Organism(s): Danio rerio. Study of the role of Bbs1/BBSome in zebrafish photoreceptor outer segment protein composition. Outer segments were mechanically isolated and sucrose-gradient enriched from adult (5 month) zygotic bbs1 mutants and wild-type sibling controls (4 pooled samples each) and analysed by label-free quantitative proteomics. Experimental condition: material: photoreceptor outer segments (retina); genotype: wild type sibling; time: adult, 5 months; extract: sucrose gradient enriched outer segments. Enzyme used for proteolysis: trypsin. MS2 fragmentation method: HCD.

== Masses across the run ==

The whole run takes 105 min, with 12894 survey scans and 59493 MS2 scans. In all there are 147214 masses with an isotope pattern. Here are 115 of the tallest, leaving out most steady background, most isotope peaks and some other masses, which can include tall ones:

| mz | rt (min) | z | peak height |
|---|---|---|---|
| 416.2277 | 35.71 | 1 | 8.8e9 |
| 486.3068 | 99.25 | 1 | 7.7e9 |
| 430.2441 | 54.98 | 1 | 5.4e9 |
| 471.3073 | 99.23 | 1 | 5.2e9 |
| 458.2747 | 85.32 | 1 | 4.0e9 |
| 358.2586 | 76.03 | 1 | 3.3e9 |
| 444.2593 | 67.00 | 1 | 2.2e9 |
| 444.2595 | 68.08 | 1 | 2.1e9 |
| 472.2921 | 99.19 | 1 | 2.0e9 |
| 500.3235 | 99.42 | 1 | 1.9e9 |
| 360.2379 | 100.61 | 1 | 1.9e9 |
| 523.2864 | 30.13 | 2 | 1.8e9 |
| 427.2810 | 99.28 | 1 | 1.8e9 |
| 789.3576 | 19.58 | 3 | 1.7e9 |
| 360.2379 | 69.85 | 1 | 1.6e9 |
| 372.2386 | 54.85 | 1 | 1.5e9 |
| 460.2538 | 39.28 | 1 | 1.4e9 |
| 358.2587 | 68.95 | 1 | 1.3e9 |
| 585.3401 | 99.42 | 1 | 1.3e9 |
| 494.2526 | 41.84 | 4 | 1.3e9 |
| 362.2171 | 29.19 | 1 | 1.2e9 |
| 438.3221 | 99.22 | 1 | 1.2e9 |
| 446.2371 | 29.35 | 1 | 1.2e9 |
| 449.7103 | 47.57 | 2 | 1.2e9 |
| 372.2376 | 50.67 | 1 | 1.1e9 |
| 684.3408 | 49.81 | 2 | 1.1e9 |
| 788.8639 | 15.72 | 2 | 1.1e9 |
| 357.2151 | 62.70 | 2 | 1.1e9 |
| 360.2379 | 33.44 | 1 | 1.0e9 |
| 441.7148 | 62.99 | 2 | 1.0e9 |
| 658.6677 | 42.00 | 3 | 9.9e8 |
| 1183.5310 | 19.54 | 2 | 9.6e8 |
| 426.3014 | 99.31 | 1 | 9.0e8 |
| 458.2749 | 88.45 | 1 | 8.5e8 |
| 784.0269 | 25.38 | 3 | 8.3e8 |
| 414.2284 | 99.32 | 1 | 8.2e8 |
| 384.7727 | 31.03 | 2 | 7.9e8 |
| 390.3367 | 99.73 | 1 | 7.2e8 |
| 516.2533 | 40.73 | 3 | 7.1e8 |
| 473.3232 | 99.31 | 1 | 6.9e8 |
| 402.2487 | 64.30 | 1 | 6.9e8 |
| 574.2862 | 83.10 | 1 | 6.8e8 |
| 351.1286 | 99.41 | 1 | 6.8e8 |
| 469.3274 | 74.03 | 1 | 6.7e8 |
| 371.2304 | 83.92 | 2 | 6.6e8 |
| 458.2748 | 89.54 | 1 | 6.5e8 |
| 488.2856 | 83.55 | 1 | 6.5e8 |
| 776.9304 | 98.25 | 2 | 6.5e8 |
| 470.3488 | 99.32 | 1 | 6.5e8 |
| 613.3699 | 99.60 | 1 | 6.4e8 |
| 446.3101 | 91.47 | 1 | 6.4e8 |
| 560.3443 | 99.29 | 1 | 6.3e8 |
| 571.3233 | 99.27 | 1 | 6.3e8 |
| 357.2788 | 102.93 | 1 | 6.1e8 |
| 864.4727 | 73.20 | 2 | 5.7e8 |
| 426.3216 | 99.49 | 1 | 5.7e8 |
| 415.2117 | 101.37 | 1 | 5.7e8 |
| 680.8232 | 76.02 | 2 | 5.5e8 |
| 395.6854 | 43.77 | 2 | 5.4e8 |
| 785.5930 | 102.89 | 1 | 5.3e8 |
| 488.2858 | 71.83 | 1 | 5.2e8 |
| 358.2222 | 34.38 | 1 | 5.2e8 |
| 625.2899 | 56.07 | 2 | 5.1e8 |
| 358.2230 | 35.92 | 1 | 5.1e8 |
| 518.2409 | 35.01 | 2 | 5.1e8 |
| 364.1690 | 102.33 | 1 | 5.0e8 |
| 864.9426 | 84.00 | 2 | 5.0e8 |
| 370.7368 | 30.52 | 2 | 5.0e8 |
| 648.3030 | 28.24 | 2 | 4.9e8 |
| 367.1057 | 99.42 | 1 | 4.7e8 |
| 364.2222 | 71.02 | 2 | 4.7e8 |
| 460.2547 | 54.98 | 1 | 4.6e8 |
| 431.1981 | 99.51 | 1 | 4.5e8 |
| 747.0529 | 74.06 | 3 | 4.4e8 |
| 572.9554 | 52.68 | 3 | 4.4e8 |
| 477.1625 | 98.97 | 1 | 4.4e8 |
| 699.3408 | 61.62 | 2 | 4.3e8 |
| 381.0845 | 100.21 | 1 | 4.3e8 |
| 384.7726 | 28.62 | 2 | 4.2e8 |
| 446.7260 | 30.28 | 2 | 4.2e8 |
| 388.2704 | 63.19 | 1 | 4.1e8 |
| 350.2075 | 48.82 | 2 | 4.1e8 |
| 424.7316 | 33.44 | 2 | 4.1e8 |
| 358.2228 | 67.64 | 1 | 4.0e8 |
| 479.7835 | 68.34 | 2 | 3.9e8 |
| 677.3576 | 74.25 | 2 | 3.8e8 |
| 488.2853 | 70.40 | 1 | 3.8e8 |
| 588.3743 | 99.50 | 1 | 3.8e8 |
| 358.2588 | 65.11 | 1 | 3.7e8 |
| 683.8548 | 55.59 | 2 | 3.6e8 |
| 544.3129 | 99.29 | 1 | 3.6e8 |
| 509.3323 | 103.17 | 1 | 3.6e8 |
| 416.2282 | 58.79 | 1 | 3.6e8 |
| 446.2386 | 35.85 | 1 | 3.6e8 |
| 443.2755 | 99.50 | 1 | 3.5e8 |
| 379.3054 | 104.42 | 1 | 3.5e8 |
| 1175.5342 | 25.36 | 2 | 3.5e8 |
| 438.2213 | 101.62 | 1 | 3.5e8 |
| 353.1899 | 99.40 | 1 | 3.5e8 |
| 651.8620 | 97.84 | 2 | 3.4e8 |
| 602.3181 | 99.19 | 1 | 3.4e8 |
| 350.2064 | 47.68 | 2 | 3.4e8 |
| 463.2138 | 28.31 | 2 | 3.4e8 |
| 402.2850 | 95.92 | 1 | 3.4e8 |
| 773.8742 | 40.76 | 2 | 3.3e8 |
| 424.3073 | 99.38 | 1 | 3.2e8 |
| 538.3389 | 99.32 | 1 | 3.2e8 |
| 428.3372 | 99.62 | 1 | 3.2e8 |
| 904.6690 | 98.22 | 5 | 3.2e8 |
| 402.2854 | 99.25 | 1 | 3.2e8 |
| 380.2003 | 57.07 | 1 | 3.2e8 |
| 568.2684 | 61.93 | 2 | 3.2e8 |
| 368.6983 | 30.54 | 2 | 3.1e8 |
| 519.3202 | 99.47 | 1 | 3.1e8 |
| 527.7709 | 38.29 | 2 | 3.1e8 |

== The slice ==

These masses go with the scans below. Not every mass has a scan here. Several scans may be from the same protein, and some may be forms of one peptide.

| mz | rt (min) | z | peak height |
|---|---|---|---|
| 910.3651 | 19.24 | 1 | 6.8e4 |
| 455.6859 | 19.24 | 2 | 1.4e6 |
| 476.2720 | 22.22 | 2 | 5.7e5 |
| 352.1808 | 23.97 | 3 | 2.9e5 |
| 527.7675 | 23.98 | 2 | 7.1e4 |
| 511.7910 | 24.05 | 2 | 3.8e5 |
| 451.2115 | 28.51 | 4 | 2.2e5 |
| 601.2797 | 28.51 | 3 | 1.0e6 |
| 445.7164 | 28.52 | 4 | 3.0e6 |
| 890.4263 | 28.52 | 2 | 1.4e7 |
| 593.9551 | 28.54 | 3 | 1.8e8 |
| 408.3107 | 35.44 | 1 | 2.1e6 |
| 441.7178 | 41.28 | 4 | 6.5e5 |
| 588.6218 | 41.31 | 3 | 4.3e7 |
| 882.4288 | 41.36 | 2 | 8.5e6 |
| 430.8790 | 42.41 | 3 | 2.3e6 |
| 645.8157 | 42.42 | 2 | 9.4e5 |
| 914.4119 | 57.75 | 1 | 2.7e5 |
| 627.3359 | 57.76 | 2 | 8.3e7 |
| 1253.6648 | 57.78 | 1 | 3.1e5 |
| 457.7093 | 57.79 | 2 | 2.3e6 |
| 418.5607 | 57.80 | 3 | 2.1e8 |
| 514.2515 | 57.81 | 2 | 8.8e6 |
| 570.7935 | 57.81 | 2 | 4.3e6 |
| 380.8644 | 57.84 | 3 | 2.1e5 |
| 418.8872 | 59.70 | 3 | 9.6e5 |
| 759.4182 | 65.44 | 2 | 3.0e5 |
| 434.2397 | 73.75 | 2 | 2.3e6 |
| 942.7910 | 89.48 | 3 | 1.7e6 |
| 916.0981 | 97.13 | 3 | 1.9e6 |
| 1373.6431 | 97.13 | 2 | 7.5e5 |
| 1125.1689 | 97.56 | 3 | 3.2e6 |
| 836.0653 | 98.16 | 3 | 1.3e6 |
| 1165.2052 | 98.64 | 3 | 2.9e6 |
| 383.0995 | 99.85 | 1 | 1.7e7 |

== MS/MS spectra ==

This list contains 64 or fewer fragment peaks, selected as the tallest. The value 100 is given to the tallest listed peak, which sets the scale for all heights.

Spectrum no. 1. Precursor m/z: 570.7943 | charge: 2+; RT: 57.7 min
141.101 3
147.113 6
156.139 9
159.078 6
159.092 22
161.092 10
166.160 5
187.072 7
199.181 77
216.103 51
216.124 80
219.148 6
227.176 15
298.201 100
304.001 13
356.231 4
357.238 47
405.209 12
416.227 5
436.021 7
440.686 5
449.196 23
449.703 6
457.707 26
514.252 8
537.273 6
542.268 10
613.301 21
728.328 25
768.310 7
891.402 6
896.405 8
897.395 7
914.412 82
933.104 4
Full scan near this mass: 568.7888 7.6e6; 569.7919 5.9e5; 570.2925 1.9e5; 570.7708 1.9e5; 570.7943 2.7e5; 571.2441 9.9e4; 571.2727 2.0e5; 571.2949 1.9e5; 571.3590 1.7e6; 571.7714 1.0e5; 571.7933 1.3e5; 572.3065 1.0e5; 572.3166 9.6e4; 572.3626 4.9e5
Peak annotations: 147.113 y1 | 405.209 y4 | 542.268 y5 | 613.301 y6 | 728.328 y7 | 914.412 y8 | 457.707 y8++ | 514.252 y9++ | 227.176 b2 | 896.405 y8-H2O | 449.196 y8-NH3++ | 199.181 a2 | 159.078 int(DA-CO) | 187.072 int(DA) | 159.092 imm. W
Rank 1: LIWDAHSGNK
Estimated probability: 0.99
Other contenders: nothing close
Source protein: Guanine nucleotide-binding protein G(I)/G(S)/G(T) subunit beta-3b isoform X1 (gnb3b, A0AC58HXX6)

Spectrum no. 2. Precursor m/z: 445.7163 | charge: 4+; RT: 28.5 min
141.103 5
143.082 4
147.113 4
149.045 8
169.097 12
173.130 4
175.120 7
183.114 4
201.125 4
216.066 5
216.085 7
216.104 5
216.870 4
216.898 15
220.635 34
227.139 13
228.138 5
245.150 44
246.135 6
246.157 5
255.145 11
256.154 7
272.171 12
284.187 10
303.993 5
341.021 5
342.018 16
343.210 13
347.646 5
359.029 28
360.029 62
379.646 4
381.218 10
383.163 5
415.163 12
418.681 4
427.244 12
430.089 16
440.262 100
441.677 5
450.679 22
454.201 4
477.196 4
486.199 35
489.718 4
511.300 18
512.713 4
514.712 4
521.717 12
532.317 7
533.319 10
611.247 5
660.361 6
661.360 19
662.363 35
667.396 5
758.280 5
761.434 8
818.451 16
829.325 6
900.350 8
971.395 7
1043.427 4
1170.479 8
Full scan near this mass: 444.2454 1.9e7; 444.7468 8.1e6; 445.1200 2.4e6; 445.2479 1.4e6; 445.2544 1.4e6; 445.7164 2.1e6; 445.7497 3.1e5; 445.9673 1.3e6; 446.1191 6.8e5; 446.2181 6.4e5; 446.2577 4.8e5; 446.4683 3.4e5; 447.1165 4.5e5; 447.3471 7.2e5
Peak annotations: 175.120 y1 | 272.171 y2 | 343.210 y3 | 440.262 y4 | 220.635 y4++ | 511.300 y5 | 256.154 y5++ | 667.396 y7 | 143.082 b2 | 611.247 b6 | 758.280 b7 | 379.646 b7++ | 829.325 b8 | 415.163 b8++ | 900.350 b9 | 450.679 b9++ | 971.395 b10 | 486.199 b10++ | 521.717 b11++ | 1170.479 b13 | 255.145 y2-NH3 | 441.677 b9-H2O++ | 477.196 b10-H2O++ | 512.713 b11-H2O++ | 141.103 int(AP-CO) | 169.097 int(AP)
Rank 1: AAHDTDM[Oxidation]AAAAAGVAPAPR
Estimated probability: 0.99
Other contenders: nothing close
Source protein: Guanine nucleotide-binding protein G(I)/G(S)/G(T) subunit beta-3b isoform X1 (gnb3b, A0AC58HXX6)

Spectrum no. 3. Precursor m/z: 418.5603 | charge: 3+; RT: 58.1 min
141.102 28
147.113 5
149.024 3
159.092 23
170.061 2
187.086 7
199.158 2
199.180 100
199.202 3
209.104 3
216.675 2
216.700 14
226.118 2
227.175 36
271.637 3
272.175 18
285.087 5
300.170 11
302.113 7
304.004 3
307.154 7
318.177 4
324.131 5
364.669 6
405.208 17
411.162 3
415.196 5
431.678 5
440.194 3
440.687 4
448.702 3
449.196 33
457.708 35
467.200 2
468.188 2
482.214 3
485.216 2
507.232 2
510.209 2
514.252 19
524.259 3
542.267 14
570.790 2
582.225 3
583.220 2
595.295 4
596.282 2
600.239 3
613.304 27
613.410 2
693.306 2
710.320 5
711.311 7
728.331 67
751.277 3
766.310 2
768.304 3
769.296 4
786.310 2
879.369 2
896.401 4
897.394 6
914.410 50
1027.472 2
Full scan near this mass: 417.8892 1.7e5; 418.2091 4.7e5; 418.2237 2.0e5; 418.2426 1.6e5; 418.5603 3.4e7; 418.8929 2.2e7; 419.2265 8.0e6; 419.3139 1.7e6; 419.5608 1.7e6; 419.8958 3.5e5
Against scan 1, the neutral mass is about 113.09 Da heavier. The two peak together, so the shorter may have broken off the longer in the ion source. Shared peaks include that scan's y1, y4, y5, y6, y7, y8, y8++ and y9++.
Peak annotations: 147.113 y1 | 318.177 y3 | 405.208 y4 | 542.267 y5 | 271.637 y5++ | 613.304 y6 | 307.154 y6++ | 728.331 y7 | 364.669 y7++ | 914.410 y8 | 457.708 y8++ | 514.252 y9++ | 570.790 y10++ | 227.175 b2 | 524.259 y5-H2O | 595.295 y6-H2O | 596.282 y6-NH3 | 710.320 y7-H2O | 711.311 y7-NH3 | 896.401 y8-H2O | 448.702 y8-H2O++ | 449.196 y8-NH3++ | 199.180 a2 | 209.104 int(AH) | 272.175 int(IW-CO) | 300.170 int(IW) | 302.113 int(WD) | 324.131 int(DAH) | 411.162 int(DAHS) | 415.196 int(IWD) | 510.209 int(WDAH) | 159.092 imm. W
Rank 1: LLIWDAHSGNK
Estimated probability: 0.99
Other contenders: nothing close
Source protein: Guanine nucleotide-binding protein G(I)/G(S)/G(T) subunit beta-3b isoform X1 (gnb3b, A0AC58HXX6)

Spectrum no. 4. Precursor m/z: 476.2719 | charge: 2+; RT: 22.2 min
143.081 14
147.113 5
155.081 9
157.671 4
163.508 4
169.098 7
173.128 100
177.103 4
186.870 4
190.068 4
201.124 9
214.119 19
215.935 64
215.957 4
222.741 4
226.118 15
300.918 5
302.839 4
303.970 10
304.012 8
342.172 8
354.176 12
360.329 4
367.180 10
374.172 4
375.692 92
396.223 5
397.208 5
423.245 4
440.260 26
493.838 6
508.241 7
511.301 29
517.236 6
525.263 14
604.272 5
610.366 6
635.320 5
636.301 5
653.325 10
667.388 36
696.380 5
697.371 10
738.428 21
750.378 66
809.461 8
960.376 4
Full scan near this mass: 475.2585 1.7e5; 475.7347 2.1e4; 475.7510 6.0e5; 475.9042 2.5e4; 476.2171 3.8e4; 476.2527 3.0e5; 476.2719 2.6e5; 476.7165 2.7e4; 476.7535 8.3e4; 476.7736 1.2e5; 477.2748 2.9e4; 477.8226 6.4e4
Relative to scan 2, this peptide measures about 828.31 Da lighter. The peaks in common include that scan's b2, y4, y5 and y7. Moved by the same mass: that scan's b13 to 342.172 (b5 here).
Peak annotations: 440.260 y4 | 511.301 y5 | 610.366 y6 | 667.388 y7 | 738.428 y8 | 809.461 y9 | 143.081 b2 | 214.119 b3 | 342.172 b5
Rank 1: AAAAGVAPAPR
Estimated probability: 0.99
Other contenders: nothing close
Source protein: Guanine nucleotide-binding protein G(I)/G(S)/G(T) subunit beta-3b isoform X1 (gnb3b, A0AC58HXX6)

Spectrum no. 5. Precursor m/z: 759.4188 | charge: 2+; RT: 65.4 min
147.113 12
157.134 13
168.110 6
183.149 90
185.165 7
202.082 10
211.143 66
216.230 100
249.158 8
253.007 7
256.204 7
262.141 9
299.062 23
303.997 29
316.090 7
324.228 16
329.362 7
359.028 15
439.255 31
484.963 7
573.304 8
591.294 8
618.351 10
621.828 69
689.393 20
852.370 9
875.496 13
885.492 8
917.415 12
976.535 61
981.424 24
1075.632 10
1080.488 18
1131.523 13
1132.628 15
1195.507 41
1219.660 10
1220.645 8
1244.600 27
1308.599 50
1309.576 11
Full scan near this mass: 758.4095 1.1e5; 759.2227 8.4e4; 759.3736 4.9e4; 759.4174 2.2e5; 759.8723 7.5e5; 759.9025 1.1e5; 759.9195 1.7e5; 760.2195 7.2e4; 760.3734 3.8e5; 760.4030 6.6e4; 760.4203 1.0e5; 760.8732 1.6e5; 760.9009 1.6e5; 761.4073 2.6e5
Peak annotations: 618.351 y6 | 689.393 y7 | 875.496 y9 | 976.535 y10 | 1075.632 y11 | 1132.628 y12 | 1219.660 y13 | 157.134 a2
Rank 1: ALNSGVTSVALSVSGR
Estimated probability: 0.90
Other contenders: nothing close
Source protein: Guanine nucleotide-binding protein G(I)/G(S)/G(T) subunit beta-3b isoform X1 (gnb3b, A0AC58HXX6)

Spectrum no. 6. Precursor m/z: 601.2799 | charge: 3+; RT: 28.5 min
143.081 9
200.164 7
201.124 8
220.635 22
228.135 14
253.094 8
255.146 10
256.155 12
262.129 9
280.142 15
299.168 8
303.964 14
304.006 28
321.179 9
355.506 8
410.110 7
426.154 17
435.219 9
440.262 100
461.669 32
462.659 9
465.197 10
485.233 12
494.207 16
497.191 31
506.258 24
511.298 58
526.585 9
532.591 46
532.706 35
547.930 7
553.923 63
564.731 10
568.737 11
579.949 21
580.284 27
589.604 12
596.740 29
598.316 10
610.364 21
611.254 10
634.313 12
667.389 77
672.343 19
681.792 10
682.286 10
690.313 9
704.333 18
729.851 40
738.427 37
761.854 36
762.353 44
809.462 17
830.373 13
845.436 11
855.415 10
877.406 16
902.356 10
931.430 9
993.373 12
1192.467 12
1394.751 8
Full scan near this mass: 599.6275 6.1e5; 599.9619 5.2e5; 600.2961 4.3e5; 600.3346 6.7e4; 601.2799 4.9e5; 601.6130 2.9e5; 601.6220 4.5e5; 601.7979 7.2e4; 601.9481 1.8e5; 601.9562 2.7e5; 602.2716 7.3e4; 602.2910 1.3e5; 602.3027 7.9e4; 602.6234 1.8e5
Compared with scan 2, this peptide measures about 21.98 Da heavier. Shared peaks include that scan's b2, y4, y4++, y5, y5++ and y7. Shifted by that mass, divided by the ion's charge: that scan's b8++ to 426.154, b9++ to 461.669, b10 to 993.373, b10++ to 497.191, b11++ to 532.706.
Peak annotations: 440.262 y4 | 220.635 y4++ | 511.298 y5 | 256.155 y5++ | 610.364 y6 | 667.389 y7 | 738.427 y8 | 809.462 y9 | 704.333 y15++ | 761.854 y16++ | 830.373 y17++ | 553.923 y17+++ | 143.081 b2 | 280.142 b3 | 426.154 b8++ | 461.669 b9++ | 993.373 b10 | 497.191 b10++ | 532.706 b11++ | 1192.467 b13 | 596.740 b13++ | 681.792 b15++ | 255.146 y2-NH3 | 729.851 y16-CH4SO++ | 262.129 b3-H2O | 579.949 precursor-CH4SO+++ | 228.135 int(AGV) | 253.094 int(HD) | 580.284 precursor-CH4SO+++ iso1 | 762.353 y16++ iso1
Rank 1: AAHDTDM[Oxidation]AAAAAGVAPAPR with a sodium ion in place of a proton (+21.982 Da); the site is not settled
Estimated probability: 0.90
Other contenders: nothing close
Source protein: Guanine nucleotide-binding protein G(I)/G(S)/G(T) subunit beta-3b isoform X1 (gnb3b, A0AC58HXX6)

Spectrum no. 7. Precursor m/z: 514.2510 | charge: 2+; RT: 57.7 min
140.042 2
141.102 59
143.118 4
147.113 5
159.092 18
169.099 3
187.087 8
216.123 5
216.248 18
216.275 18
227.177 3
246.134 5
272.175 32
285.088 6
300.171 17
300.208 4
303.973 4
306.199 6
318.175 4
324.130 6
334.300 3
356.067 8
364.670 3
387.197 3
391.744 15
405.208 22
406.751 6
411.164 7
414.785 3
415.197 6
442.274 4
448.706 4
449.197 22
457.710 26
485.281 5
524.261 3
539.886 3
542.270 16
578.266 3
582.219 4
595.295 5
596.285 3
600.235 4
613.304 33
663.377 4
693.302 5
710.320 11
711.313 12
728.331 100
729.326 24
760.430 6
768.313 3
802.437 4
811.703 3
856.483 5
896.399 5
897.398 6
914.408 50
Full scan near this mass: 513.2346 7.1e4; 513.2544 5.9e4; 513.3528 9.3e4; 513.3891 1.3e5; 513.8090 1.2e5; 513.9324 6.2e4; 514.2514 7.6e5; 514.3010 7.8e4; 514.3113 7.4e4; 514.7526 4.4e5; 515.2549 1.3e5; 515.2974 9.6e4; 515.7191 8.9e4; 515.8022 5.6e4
Compared with scan 1, this peptide measures about 113.09 Da lighter. The two peak together, so the shorter may have broken off the longer in the ion source. Shared peaks include that scan's y1, y4, y5, y6, y7, y8 and y8++.
Peak annotations: 147.113 y1 | 318.175 y3 | 405.208 y4 | 542.270 y5 | 613.304 y6 | 728.331 y7 | 364.670 y7++ | 914.408 y8 | 457.710 y8++ | 300.171 b2 | 415.197 b3 | 710.320 b6 | 524.261 y5-H2O | 595.295 y6-H2O | 596.285 y6-NH3 | 711.313 y7-NH3 | 896.399 y8-H2O | 448.706 y8-H2O++ | 449.197 y8-NH3++ | 272.175 a2 | 387.197 a3 | 324.130 int(DAH) | 411.164 int(DAHS) | 159.092 imm. W
Rank 1: IWDAHSGNK
Estimated probability: 0.99
Other contenders: nothing close
Source protein: Guanine nucleotide-binding protein G(I)/G(S)/G(T) subunit beta-3b isoform X1 (gnb3b, A0AC58HXX6)

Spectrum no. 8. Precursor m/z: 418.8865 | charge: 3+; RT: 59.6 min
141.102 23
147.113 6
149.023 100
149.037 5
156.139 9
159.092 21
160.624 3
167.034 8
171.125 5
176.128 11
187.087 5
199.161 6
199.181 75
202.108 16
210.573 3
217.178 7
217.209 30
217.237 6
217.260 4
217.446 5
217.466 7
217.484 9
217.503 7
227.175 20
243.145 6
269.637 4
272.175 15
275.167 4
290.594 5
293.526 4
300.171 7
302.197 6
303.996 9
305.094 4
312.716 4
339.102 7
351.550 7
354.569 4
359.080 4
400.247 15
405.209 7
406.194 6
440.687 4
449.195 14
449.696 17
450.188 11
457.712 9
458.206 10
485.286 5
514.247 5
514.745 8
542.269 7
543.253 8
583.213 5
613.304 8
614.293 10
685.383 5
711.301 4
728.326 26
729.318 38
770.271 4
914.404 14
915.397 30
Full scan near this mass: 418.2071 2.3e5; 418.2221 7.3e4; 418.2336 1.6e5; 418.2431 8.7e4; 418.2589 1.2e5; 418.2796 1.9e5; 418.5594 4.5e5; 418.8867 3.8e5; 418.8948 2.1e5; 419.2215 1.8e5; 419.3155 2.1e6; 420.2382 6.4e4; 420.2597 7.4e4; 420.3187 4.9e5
Compared with scan 3, the neutral mass is about 0.98 Da heavier. The peaks in common include scan 3's b2 and y1. Moved by the same mass: scan 3's y4 to 406.194, y5 to 543.253, y6 to 614.293, y7 to 729.318, y8 to 915.397.
Peak annotations: 147.113 y1 | 406.194 y4 | 543.253 y5 | 614.293 y6 | 729.318 y7 | 915.397 y8 | 458.206 y8++ | 514.745 y9++ | 227.175 b2 | 711.301 y7-H2O | 449.195 y8-H2O++ | 199.181 a2 | 159.092 imm. W
Rank 1: LLIWDAHSGN[Deamidated]K
Estimated probability: 0.75
Other contenders: nothing close
Source protein: Guanine nucleotide-binding protein G(I)/G(S)/G(T) subunit beta-3b isoform X1 (gnb3b, A0AC58HXX6), if the peptide is right

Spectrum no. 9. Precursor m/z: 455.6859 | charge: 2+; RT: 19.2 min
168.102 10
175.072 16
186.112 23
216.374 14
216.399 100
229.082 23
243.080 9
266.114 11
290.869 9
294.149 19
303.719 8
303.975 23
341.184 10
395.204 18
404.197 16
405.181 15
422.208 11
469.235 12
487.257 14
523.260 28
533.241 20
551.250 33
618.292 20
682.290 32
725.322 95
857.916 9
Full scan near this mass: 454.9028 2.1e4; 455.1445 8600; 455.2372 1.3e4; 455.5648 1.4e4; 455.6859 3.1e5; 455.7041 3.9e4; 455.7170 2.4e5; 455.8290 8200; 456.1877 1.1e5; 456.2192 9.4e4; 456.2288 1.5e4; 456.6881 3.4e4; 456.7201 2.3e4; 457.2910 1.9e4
Peak annotations: 294.149 y2 | 422.208 y3 | 551.250 y4 | 682.290 y5 | 229.082 b2 | 404.197 y3-H2O | 405.181 y3-NH3 | 533.241 y4-H2O | 618.292 y5-CH4SO
Rank 1: [Acetyl]-GEMEQM[Oxidation]K
Estimated probability: 0.99
Other contenders: nothing close
Source protein: Guanine nucleotide-binding protein G(I)/G(S)/G(T) subunit beta-3b isoform X1 (gnb3b, A0AC58HXX6)

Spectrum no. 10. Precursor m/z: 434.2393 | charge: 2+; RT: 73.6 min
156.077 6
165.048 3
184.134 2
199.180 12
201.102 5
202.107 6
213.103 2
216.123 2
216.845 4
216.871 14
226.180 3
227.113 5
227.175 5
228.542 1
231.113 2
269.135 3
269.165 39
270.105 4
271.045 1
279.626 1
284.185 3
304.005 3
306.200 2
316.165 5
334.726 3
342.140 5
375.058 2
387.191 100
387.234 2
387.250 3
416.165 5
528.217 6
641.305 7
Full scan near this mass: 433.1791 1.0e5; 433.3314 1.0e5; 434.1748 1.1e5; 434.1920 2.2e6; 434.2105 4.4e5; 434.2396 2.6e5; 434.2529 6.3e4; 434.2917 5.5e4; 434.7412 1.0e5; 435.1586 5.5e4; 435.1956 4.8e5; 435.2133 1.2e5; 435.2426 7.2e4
Relative to scan 3, this peptide measures about 386.20 Da lighter. Recurring here: that scan's b2. Shifted by that mass: that scan's y5 to 156.077 (y1 here), y6 to 227.113 (y2 here), y7 to 342.140 (y3 here), y8 to 528.217 (y4 here).
Peak annotations: 156.077 y1 | 227.113 y2 | 342.140 y3 | 528.217 y4 | 641.305 y5 | 227.175 b2 | 199.180 a2
Rank 1: LLIWDAH
Estimated probability: 0.99
Other contenders: nothing close
Source protein: Guanine nucleotide-binding protein G(I)/G(S)/G(T) subunit beta-3b isoform X1 (gnb3b, A0AC58HXX6)

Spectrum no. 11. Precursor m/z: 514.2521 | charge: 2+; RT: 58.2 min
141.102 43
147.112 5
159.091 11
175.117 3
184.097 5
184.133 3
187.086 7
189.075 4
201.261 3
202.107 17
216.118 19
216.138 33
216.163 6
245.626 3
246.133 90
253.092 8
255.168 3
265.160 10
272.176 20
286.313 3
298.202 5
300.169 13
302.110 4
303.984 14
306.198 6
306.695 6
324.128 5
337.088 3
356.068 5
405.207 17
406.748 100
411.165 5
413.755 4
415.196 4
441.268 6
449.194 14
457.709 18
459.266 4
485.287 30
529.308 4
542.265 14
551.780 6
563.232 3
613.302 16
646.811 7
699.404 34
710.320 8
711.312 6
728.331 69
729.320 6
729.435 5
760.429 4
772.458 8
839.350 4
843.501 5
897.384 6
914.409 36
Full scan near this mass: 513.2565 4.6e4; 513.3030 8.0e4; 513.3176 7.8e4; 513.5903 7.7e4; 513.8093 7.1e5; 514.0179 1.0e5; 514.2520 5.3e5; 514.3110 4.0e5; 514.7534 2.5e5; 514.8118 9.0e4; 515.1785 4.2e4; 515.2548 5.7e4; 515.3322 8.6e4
Same precursor as scan 7. The peaks in common include scan 7's b6, y1, y4, y5, y6, y7, y8 and y8++.
Peak annotations: 147.112 y1 | 405.207 y4 | 542.265 y5 | 613.302 y6 | 728.331 y7 | 914.409 y8 | 457.709 y8++ | 300.169 b2 | 415.196 b3 | 710.320 b6 | 897.384 y8-NH3 | 449.194 y8-NH3++ | 272.176 a2 | 324.128 int(DAH) | 159.091 imm. W
Rank 1: IWDAHSGNK
Estimated probability: 0.99
Other contenders: nothing close
Source protein: Guanine nucleotide-binding protein G(I)/G(S)/G(T) subunit beta-3b isoform X1 (gnb3b, A0AC58HXX6)

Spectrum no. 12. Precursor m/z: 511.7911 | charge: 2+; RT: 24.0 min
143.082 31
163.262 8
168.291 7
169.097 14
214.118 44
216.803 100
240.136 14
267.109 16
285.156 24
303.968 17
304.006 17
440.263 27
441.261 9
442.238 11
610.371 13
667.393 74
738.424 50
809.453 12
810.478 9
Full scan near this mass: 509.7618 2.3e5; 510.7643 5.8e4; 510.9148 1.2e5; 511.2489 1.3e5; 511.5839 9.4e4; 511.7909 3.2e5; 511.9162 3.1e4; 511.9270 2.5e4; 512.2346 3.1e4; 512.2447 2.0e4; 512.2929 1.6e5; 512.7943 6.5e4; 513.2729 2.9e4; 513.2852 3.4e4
Compared with scan 4, this peptide measures about 71.04 Da heavier. Shared peaks include scan 4's b2, b3, y4, y6, y7, y8 and y9.
Peak annotations: 440.263 y4 | 610.371 y6 | 667.393 y7 | 738.424 y8 | 809.453 y9 | 143.082 b2 | 214.118 b3 | 285.156 b4 | 169.097 int(AP) | 240.136 int(APA)
Rank 1: AAAAAGVAPAPR
Estimated probability: 0.99
Other contenders: nothing close
Source protein: Guanine nucleotide-binding protein G(I)/G(S)/G(T) subunit beta-3b isoform X1 (gnb3b, A0AC58HXX6)

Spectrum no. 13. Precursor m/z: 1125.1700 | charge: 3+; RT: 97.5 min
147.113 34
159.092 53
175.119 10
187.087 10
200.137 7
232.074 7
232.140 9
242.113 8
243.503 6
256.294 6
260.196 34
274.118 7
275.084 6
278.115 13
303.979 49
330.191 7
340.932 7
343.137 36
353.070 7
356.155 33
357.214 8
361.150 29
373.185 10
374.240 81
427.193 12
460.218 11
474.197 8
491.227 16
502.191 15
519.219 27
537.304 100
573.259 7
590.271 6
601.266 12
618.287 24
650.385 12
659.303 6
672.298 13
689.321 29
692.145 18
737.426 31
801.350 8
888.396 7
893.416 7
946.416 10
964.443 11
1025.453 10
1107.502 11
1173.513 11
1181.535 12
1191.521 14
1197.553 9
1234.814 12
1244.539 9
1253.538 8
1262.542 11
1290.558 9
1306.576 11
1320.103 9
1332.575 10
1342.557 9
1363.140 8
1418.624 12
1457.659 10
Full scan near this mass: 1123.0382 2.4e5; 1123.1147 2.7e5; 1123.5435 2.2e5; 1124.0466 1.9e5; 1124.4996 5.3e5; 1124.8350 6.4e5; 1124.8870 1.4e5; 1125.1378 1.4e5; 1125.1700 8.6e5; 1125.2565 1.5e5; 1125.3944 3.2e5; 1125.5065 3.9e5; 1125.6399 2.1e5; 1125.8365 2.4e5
Peak annotations: 147.113 y1 | 260.196 y2 | 374.240 y3 | 537.304 y4 | 737.426 y6 | 1418.624 y12 | 1457.659 y27++ | 361.150 b3 | 460.218 b4 | 357.214 y3-NH3 | 672.298 y11-H2O++ | 1332.575 y25-H2O++ | 343.137 b3-H2O | 573.259 b5-H2O | 242.113 int(PSG) | 274.118 int(SW) | 278.115 int(YN) | 356.155 int(PSGN) | 373.185 int(SWV) | 159.092 imm. W
Rank 1: SSWVMTC[Carbamidomethyl]SYAPSGNLVASGGLDNMC[Trioxidation]TVYNLK
Estimated probability: 0.35
Other contenders: nothing close
Source protein: Guanine nucleotide-binding protein G(I)/G(S)/G(T) subunit beta-3b isoform X1 (gnb3b, A0AC58HXX6), if the peptide is right

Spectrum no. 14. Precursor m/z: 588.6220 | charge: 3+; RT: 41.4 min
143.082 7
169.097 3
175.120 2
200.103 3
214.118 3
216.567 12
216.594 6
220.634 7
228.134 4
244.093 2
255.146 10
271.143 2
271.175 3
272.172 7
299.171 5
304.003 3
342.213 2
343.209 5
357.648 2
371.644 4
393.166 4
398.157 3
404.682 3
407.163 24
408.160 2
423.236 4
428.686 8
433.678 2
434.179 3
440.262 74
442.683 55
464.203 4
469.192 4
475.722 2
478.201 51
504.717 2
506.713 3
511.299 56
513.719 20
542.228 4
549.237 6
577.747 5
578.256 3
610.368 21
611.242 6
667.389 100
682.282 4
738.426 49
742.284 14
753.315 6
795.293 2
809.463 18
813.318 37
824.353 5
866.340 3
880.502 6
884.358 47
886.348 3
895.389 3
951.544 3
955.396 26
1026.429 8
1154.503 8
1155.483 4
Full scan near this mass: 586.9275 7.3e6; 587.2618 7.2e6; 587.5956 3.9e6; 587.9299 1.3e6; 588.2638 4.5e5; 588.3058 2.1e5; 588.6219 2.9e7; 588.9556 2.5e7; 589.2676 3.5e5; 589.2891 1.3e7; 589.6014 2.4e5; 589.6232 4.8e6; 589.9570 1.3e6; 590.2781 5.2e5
Relative to scan 2, this peptide measures about 15.99 Da lighter. Shared peaks include that scan's b6, y1, y2, y3, y4, y4++, y5 and y7. Shifted by that mass, divided by the ion's charge: that scan's b7 to 742.284, b7++ to 371.644, b8 to 813.318, b8++ to 407.163, b9 to 884.358.
Peak annotations: 175.120 y1 | 272.172 y2 | 343.209 y3 | 440.262 y4 | 220.634 y4++ | 511.299 y5 | 610.368 y6 | 667.389 y7 | 738.426 y8 | 809.463 y9 | 880.502 y10 | 951.544 y11 | 143.082 b2 | 611.242 b6 | 742.284 b7 | 371.644 b7++ | 813.318 b8 | 407.163 b8++ | 884.358 b9 | 442.683 b9++ | 955.396 b10 | 478.201 b10++ | 1026.429 b11 | 513.719 b11++ | 549.237 b12++ | 577.747 b13++ | 255.146 y2-NH3 | 423.236 y4-NH3 | 398.157 b8-H2O++ | 866.340 b9-H2O | 433.678 b9-H2O++ | 469.192 b10-H2O++ | 504.717 b11-H2O++ | 169.097 int(AP) | 200.103 int(AAG) | 214.118 int(AAA) | 228.134 int(AGV) | 271.143 int(AAAG) | 299.171 int(AAGV)
Rank 1: AAHDTDMAAAAAGVAPAPR
Estimated probability: 0.99
Other contenders: nothing close
Source protein: Guanine nucleotide-binding protein G(I)/G(S)/G(T) subunit beta-3b isoform X1 (gnb3b, A0AC58HXX6)

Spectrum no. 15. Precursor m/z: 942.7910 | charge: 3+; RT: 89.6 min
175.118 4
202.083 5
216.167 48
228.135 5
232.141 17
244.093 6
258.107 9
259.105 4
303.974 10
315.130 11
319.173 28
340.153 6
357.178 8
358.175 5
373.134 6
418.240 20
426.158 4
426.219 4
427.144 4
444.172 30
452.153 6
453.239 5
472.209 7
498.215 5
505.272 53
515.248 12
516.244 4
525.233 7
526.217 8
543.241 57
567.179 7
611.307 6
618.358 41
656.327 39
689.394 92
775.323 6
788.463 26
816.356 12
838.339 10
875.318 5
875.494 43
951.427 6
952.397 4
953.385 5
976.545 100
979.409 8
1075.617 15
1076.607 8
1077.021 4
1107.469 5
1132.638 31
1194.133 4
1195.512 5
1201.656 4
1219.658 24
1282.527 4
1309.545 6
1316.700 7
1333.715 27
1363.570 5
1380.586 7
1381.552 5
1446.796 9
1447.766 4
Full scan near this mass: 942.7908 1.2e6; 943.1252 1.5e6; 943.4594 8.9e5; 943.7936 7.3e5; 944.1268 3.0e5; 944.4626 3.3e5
Compared with scan 5, the neutral mass is about 1308.53 Da heavier. The peaks in common include that scan's y6, y7, y9, y10, y11, y12 and y13.
Peak annotations: 175.118 y1 | 232.141 y2 | 319.173 y3 | 418.240 y4 | 505.272 y5 | 618.358 y6 | 689.394 y7 | 788.463 y8 | 875.494 y9 | 976.545 y10 | 1075.617 y11 | 1132.638 y12 | 1219.658 y13 | 1333.715 y14 | 1446.796 y15 | 315.130 b3 | 444.172 b4 | 543.241 b5 | 656.327 b6 | 816.356 b7 | 979.409 b8 | 1107.469 b9 | 1309.545 b11 | 1380.586 b12 | 1201.656 y13-H2O | 1316.700 y14-NH3 | 1077.021 y21-H2O++ | 426.158 b4-H2O | 427.144 b4-NH3 | 525.233 b5-H2O | 526.217 b5-NH3 | 515.248 a5 | 951.427 a8 | 202.083 int(NS) | 228.135 int(LN) | 244.093 int(DQ) | 258.107 int(QE) | 259.105 int(NSG) | 357.178 int(QEV) | 358.175 int(NSGV) | 373.134 int(DQE)
Rank 1: ADQEVIC[Carbamidomethyl]YQDSALNSGVTSVALSVSGR
Estimated probability: 0.99
Other contenders: nothing close
Source protein: Guanine nucleotide-binding protein G(I)/G(S)/G(T) subunit beta-3b isoform X1 (gnb3b, A0AC58HXX6)

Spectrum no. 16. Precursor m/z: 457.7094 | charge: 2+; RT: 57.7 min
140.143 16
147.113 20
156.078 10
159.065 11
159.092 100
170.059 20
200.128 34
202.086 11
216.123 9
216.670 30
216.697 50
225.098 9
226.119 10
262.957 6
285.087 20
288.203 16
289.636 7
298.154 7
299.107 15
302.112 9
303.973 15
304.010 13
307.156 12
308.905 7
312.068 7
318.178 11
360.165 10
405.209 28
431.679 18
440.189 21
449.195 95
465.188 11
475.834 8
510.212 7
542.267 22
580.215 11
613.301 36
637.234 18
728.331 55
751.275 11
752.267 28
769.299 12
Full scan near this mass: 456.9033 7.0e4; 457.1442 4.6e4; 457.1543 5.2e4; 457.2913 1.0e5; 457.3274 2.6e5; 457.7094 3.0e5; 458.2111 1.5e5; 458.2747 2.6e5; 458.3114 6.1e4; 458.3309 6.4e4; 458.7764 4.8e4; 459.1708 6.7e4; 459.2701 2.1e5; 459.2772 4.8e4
Compared with scan 7, this peptide measures about 113.08 Da lighter. The two peak together, so the shorter may have broken off the longer in the ion source. Recurring here: that scan's y1, y3, y4, y5, y6 and y7. Moved by the same mass: scan 7's b3 to 302.112 (b2 here).
Peak annotations: 147.113 y1 | 318.178 y3 | 405.209 y4 | 542.267 y5 | 613.301 y6 | 307.156 y6++ | 728.331 y7 | 302.112 b2 | 510.212 b4 | 298.154 y6-H2O++ | 751.275 b7-NH3 | 449.195 precursor-NH3++ | 225.098 int(HS) | 159.092 imm. W
Rank 1: WDAHSGNK
Estimated probability: 0.99
Other contenders: nothing close
Source protein: Guanine nucleotide-binding protein G(I)/G(S)/G(T) subunit beta-3b isoform X1 (gnb3b, A0AC58HXX6)

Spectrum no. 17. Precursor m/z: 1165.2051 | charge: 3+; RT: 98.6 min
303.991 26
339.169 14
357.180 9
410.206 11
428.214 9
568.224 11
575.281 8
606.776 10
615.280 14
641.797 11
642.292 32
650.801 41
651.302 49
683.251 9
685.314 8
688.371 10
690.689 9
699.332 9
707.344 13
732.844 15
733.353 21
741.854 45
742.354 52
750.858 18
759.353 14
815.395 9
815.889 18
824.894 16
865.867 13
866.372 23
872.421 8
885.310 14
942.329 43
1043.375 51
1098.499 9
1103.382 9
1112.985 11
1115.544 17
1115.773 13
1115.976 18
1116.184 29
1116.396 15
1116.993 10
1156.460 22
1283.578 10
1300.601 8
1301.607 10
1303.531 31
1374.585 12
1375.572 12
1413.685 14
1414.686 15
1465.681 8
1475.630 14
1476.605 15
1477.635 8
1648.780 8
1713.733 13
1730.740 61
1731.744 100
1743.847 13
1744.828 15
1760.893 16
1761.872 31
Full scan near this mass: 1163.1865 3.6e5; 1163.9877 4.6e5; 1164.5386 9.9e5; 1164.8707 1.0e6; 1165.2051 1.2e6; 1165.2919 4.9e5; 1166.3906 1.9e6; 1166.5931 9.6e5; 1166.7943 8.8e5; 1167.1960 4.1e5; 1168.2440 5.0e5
Peak annotations: 568.224 y4 | 683.251 y5 | 885.310 y7 | 942.329 y8 | 1043.375 y9 | 1156.460 y10 | 1303.531 y11 | 1374.585 y12 | 1475.630 y13 | 1730.740 y16 | 865.867 y16++ | 699.332 b6 | 615.280 b11++ | 1300.601 b12 | 650.801 b12++ | 1413.685 b13 | 707.344 b13++ | 750.858 b14++ | 1760.893 b16 | 1713.733 y16-NH3 | 1098.499 b10-NH3 | 606.776 b11-NH3++ | 1283.578 b12-NH3 | 641.797 b12-H2O++ | 642.292 b12-NH3++ | 741.854 b14-H2O++ | 742.354 b14-NH3++ | 815.395 b15-H2O++ | 815.889 b15-NH3++ | 1743.847 b16-NH3 | 872.421 b16-NH3++ | 357.180 int(PSAT) | 428.214 int(PSATA) | 575.281 int(PSATAF) | 651.302 b12++ iso1 | 866.372 y16++ iso1 | 1301.607 b12 iso1 | 1414.686 b13 iso1 | 1731.744 y16 iso1
Rank 1: QTFQGHTSDINAISFLPSATAFITGSDDC[Carbamidomethyl]TC[Carbamidomethyl]K picked at isotope +3
Estimated probability: 0.90
Other contenders: nothing close
Source protein: Guanine nucleotide-binding protein G(I)/G(S)/G(T) subunit beta-3b isoform X1 (gnb3b, A0AC58HXX6)

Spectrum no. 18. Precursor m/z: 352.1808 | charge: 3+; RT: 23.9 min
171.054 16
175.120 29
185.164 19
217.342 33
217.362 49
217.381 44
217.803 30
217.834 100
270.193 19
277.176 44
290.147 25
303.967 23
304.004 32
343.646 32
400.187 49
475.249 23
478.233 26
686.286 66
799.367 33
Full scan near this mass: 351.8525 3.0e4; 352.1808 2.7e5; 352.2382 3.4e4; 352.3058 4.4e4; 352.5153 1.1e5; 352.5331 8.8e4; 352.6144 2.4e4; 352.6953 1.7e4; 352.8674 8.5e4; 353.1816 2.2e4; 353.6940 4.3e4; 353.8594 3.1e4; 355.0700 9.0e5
Peak annotations: 175.120 y1 | 290.147 y2 | 686.286 y6 | 343.646 y6++ | 799.367 y7 | 400.187 y7++ | 478.233 y9++
Rank 1: VGVLSGHDN[Deamidated]R
Estimated probability: 0.99
Other contenders: nothing close
Source protein: Guanine nucleotide-binding protein G(I)/G(S)/G(T) subunit beta-3b isoform X1 (gnb3b, A0AC58HXX6)

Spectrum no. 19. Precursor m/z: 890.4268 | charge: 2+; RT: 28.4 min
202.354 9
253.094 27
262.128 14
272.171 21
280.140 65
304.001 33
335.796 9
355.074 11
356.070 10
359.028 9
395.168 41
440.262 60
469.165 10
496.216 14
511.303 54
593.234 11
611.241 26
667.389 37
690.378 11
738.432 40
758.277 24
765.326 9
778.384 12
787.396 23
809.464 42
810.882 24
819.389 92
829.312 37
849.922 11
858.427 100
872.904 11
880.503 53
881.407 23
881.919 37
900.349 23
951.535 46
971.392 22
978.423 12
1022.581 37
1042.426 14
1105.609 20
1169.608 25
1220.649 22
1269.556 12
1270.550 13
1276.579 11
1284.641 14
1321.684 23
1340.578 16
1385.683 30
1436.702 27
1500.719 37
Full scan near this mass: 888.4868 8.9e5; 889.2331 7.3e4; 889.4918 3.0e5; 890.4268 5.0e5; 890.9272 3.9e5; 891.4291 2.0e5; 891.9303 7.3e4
Same neutral mass as scan 2, in a different charge state and at about the same time. Shared peaks include that scan's b7, b8, b9, b10, y2, y4, y5 and y7.
Peak annotations: 272.171 y2 | 440.262 y4 | 511.303 y5 | 667.389 y7 | 738.432 y8 | 809.464 y9 | 880.503 y10 | 951.535 y11 | 1022.581 y12 | 1169.608 y13 | 1284.641 y14 | 1385.683 y15 | 1500.719 y16 | 819.389 y17++ | 280.140 b3 | 395.168 b4 | 496.216 b5 | 611.241 b6 | 758.277 b7 | 829.312 b8 | 900.349 b9 | 971.392 b10 | 1042.426 b11 | 1269.556 b14 | 1340.578 b15 | 1105.609 y13-CH4SO | 1321.684 y15-CH4SO | 810.882 y17-NH3++ | 262.128 b3-H2O | 593.234 b6-H2O | 978.423 b11-CH4SO | 858.427 precursor-CH4SO++ | 881.919 precursor-NH3++ | 253.094 int(HD) | 469.165 int(HDTD) | 1270.550 b14 iso1
Rank 1: AAHDTDM[Oxidation]AAAAAGVAPAPR
Estimated probability: 0.99
Other contenders: nothing close
Source protein: Guanine nucleotide-binding protein G(I)/G(S)/G(T) subunit beta-3b isoform X1 (gnb3b, A0AC58HXX6)

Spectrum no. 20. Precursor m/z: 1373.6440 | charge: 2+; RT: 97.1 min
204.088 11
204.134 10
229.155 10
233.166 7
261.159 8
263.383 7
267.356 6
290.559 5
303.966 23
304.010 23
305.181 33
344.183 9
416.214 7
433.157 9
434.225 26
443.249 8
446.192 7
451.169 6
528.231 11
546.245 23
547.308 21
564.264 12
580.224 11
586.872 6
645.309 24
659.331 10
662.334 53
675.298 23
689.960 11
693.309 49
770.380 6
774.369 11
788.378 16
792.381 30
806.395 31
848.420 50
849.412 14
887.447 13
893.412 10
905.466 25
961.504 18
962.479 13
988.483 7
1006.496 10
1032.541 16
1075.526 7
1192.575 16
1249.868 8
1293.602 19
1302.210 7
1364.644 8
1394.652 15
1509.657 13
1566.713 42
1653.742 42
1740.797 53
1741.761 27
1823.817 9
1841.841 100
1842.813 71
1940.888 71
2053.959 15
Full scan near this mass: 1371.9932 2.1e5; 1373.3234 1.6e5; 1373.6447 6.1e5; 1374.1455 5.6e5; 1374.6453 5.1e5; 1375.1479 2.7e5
Peak annotations: 204.134 y2 | 305.181 y3 | 434.225 y4 | 547.308 y5 | 662.334 y6 | 848.420 y7 | 961.504 y8 | 1032.541 y9 | 1192.575 y10 | 1293.602 y11 | 1394.652 y12 | 1566.713 y14 | 1653.742 y15 | 1740.797 y16 | 1841.841 y17 | 1940.888 y18 | 2053.959 y19 | 261.159 b2 | 564.264 b5 | 693.309 b6 | 806.395 b7 | 905.466 b8 | 1006.496 b9 | 416.214 y4-H2O | 645.309 y6-NH3 | 1823.817 y17-H2O | 675.298 b6-H2O | 788.378 b7-H2O | 887.447 b8-H2O | 988.483 b9-H2O | 1075.526 b10-H2O | 233.166 a2 | 1364.644 precursor-H2O++ | 344.183 int(TEI) | 433.157 int(SDTE) | 443.249 int(TEIV)
Rank 1: FISDTEIVTSSGDTTC[Carbamidomethyl]ALWDLETGK
Estimated probability: 0.99
Other contenders: nothing close
Source protein: Guanine nucleotide-binding protein G(I)/G(S)/G(T) subunit beta-3b isoform X1 (gnb3b, A0AC58HXX6)

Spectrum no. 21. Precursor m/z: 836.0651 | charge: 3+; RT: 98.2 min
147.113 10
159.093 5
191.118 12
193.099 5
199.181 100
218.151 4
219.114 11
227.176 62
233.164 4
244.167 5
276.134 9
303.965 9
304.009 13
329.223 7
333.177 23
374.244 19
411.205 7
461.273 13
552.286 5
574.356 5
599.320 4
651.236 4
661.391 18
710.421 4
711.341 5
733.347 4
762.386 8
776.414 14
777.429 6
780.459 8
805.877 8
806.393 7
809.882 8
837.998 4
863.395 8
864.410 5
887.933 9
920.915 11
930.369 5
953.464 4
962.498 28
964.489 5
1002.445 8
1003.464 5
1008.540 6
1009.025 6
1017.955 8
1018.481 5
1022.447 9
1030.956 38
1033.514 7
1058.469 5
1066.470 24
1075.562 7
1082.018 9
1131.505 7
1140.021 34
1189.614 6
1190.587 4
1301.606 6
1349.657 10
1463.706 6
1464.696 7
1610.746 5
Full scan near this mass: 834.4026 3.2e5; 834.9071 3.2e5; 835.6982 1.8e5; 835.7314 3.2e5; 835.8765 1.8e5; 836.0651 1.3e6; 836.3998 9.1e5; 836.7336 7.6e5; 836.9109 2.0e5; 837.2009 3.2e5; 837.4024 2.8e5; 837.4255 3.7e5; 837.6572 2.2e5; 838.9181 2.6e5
Peak annotations: 147.113 y1 | 333.177 y3 | 461.273 y4 | 574.356 y5 | 661.391 y6 | 776.414 y7 | 962.498 y8 | 1075.562 y9 | 1189.614 y10 | 1349.657 y11 | 1463.706 y12 | 1610.746 y13 | 805.877 y13++ | 863.395 y14++ | 920.915 y15++ | 1002.445 y16++ | 1030.956 y17++ | 1066.470 y18++ | 1140.021 y19++ | 227.176 b2 | 374.244 b3 | 1022.447 y17-NH3++ | 1131.505 y19-NH3++ | 762.386 b7-H2O | 199.181 a2 | 191.118 int(FA-CO) | 219.114 int(FA) | 276.134 int(FAG) | 159.093 imm. W
Rank 1: LIFAGYDDFNC[Carbamidomethyl]NIWDSLKGEK picked at isotope +1
Estimated probability: 0.99
Other contenders: nothing close
Source protein: Guanine nucleotide-binding protein G(I)/G(S)/G(T) subunit beta-3b isoform X1 (gnb3b, A0AC58HXX6)

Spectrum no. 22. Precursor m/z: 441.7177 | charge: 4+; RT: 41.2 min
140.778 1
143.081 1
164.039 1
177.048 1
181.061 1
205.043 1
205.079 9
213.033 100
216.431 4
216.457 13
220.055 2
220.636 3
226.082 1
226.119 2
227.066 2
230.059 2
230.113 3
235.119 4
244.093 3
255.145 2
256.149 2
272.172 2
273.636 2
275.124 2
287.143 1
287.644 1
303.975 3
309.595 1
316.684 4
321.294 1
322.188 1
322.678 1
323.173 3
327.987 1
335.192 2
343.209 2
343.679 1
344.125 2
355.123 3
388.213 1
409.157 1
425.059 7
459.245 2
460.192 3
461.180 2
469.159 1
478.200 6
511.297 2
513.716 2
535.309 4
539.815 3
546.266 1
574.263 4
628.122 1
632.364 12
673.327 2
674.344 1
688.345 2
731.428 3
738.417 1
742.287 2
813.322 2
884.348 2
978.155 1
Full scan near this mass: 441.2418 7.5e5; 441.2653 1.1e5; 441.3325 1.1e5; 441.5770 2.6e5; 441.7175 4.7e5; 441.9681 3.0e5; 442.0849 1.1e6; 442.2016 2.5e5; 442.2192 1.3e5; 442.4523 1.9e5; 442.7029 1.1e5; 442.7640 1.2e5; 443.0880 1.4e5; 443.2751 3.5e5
The same neutral mass as scan 14, in a different charge state and at about the same time. Shared peaks include scan 14's b9, b10++, b11++, y2, y3, y4++, y5 and y8.
Peak annotations: 272.172 y2 | 343.209 y3 | 220.636 y4++ | 511.297 y5 | 256.149 y5++ | 738.417 y8 | 143.081 b2 | 742.287 b7 | 813.322 b8 | 884.348 b9 | 478.200 b10++ | 513.716 b11++ | 255.145 y2-NH3
Rank 1: AAHDTDMAAAAAGVAPAPR
Estimated probability: 0.90
Other contenders: nothing close
Source protein: Guanine nucleotide-binding protein G(I)/G(S)/G(T) subunit beta-3b isoform X1 (gnb3b, A0AC58HXX6)

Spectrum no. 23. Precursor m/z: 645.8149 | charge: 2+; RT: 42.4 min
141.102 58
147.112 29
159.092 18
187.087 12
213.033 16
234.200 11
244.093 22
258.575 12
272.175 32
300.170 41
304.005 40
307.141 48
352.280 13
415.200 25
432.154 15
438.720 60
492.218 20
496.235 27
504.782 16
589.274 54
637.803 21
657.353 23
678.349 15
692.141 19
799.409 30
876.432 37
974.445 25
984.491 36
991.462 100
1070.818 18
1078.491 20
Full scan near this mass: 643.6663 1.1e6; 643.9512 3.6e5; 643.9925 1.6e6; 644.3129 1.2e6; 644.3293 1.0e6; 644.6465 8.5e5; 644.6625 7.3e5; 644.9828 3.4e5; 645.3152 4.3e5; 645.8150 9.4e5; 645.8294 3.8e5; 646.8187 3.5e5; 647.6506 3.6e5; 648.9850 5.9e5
Peak annotations: 147.112 y1 | 307.141 y2 | 492.218 y4 | 876.432 y7 | 438.720 y7++ | 991.462 y8 | 496.235 y8++ | 589.274 y9++ | 300.170 b2 | 415.200 b3 | 799.409 b6 | 984.491 b8 | 974.445 y8-NH3 | 272.175 a2 | 159.092 imm. W
Rank 1: LWDIRDGQC[Carbamidomethyl]K
Estimated probability: 0.99
Other contenders: nothing close
Source protein: Guanine nucleotide-binding protein G(I)/G(S)/G(T) subunit beta-3b isoform X1 (gnb3b, A0AC58HXX6)

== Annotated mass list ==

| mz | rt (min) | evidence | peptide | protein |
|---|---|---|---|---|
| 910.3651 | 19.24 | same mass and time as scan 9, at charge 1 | [Acetyl]-GEMEQM[Oxidation]K | gnb3b |
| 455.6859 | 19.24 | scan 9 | [Acetyl]-GEMEQM[Oxidation]K | gnb3b |
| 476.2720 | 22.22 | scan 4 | AAAAGVAPAPR | gnb3b |
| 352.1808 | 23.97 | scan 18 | VGVLSGHDN[Deamidated]R | gnb3b |
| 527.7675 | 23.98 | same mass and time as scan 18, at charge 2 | VGVLSGHDN[Deamidated]R | gnb3b |
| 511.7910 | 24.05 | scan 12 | AAAAAGVAPAPR | gnb3b |
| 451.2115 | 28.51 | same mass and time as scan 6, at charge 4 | AAHDTDM[Oxidation]AAAAAGVAPAPR and a sodium ion in place of a proton (+21.982 Da), position not fixed by the fragments | gnb3b |
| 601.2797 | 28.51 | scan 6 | AAHDTDM[Oxidation]AAAAAGVAPAPR and a sodium ion in place of a proton (+21.982 Da), position not fixed by the fragments | gnb3b |
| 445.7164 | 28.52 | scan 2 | AAHDTDM[Oxidation]AAAAAGVAPAPR | gnb3b |
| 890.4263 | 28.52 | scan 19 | AAHDTDM[Oxidation]AAAAAGVAPAPR | gnb3b |
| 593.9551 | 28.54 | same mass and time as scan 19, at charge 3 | AAHDTDM[Oxidation]AAAAAGVAPAPR | gnb3b |
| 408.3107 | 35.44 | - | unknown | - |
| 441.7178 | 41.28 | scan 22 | AAHDTDMAAAAAGVAPAPR | gnb3b |
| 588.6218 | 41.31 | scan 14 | AAHDTDMAAAAAGVAPAPR | gnb3b |
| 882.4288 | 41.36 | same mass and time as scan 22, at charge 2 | AAHDTDMAAAAAGVAPAPR | gnb3b |
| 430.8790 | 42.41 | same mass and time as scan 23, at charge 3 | LWDIRDGQC[Carbamidomethyl]K | gnb3b |
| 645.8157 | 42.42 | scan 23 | LWDIRDGQC[Carbamidomethyl]K | gnb3b |
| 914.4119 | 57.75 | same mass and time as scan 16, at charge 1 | WDAHSGNK | gnb3b |
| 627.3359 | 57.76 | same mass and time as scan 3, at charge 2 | LLIWDAHSGNK | gnb3b |
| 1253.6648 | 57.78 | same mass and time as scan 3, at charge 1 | LLIWDAHSGNK | gnb3b |
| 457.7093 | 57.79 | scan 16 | WDAHSGNK | gnb3b |
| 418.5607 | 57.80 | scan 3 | LLIWDAHSGNK | gnb3b |
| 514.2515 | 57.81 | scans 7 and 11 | IWDAHSGNK | gnb3b |
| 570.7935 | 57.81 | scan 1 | LIWDAHSGNK | gnb3b |
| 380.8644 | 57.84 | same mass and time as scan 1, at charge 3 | LIWDAHSGNK | gnb3b |
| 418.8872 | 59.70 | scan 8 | LLIWDAHSGN[Deamidated]K (uncertain) | gnb3b, if the peptide is right |
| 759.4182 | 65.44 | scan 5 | ALNSGVTSVALSVSGR | gnb3b |
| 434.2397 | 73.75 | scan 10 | LLIWDAH | gnb3b |
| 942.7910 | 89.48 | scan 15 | ADQEVIC[Carbamidomethyl]YQDSALNSGVTSVALSVSGR | gnb3b |
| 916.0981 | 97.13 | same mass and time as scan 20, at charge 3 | FISDTEIVTSSGDTTC[Carbamidomethyl]ALWDLETGK | gnb3b |
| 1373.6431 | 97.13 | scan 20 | FISDTEIVTSSGDTTC[Carbamidomethyl]ALWDLETGK | gnb3b |
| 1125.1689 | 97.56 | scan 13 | SSWVMTC[Carbamidomethyl]SYAPSGNLVASGGLDNMC[Trioxidation]TVYNLK (only a guess) | gnb3b, if the peptide is right |
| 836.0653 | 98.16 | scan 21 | LIFAGYDDFNC[Carbamidomethyl]NIWDSLKGEK picked at isotope +1 | gnb3b |
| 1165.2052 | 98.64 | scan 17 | QTFQGHTSDINAISFLPSATAFITGSDDC[Carbamidomethyl]TC[Carbamidomethyl]K picked at isotope +3 | gnb3b |
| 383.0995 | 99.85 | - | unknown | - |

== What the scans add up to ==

- Scans 1, 2, 3, 4, 5, 6, 7, 9, 10, 11, 12, 14, 15, 16, 17, 18, 19, 20, 21, 22 and 23: 16 peptides of Guanine nucleotide-binding protein G(I)/G(S)/G(T) subunit beta-3b isoform X1 (gnb3b, A0AC58HXX6). These scans cover residues 2-8, 24-42, 79-89, 149-173, 208-249 and 255-312 of its 338 residues. Scans 8 and 13 may belong here too.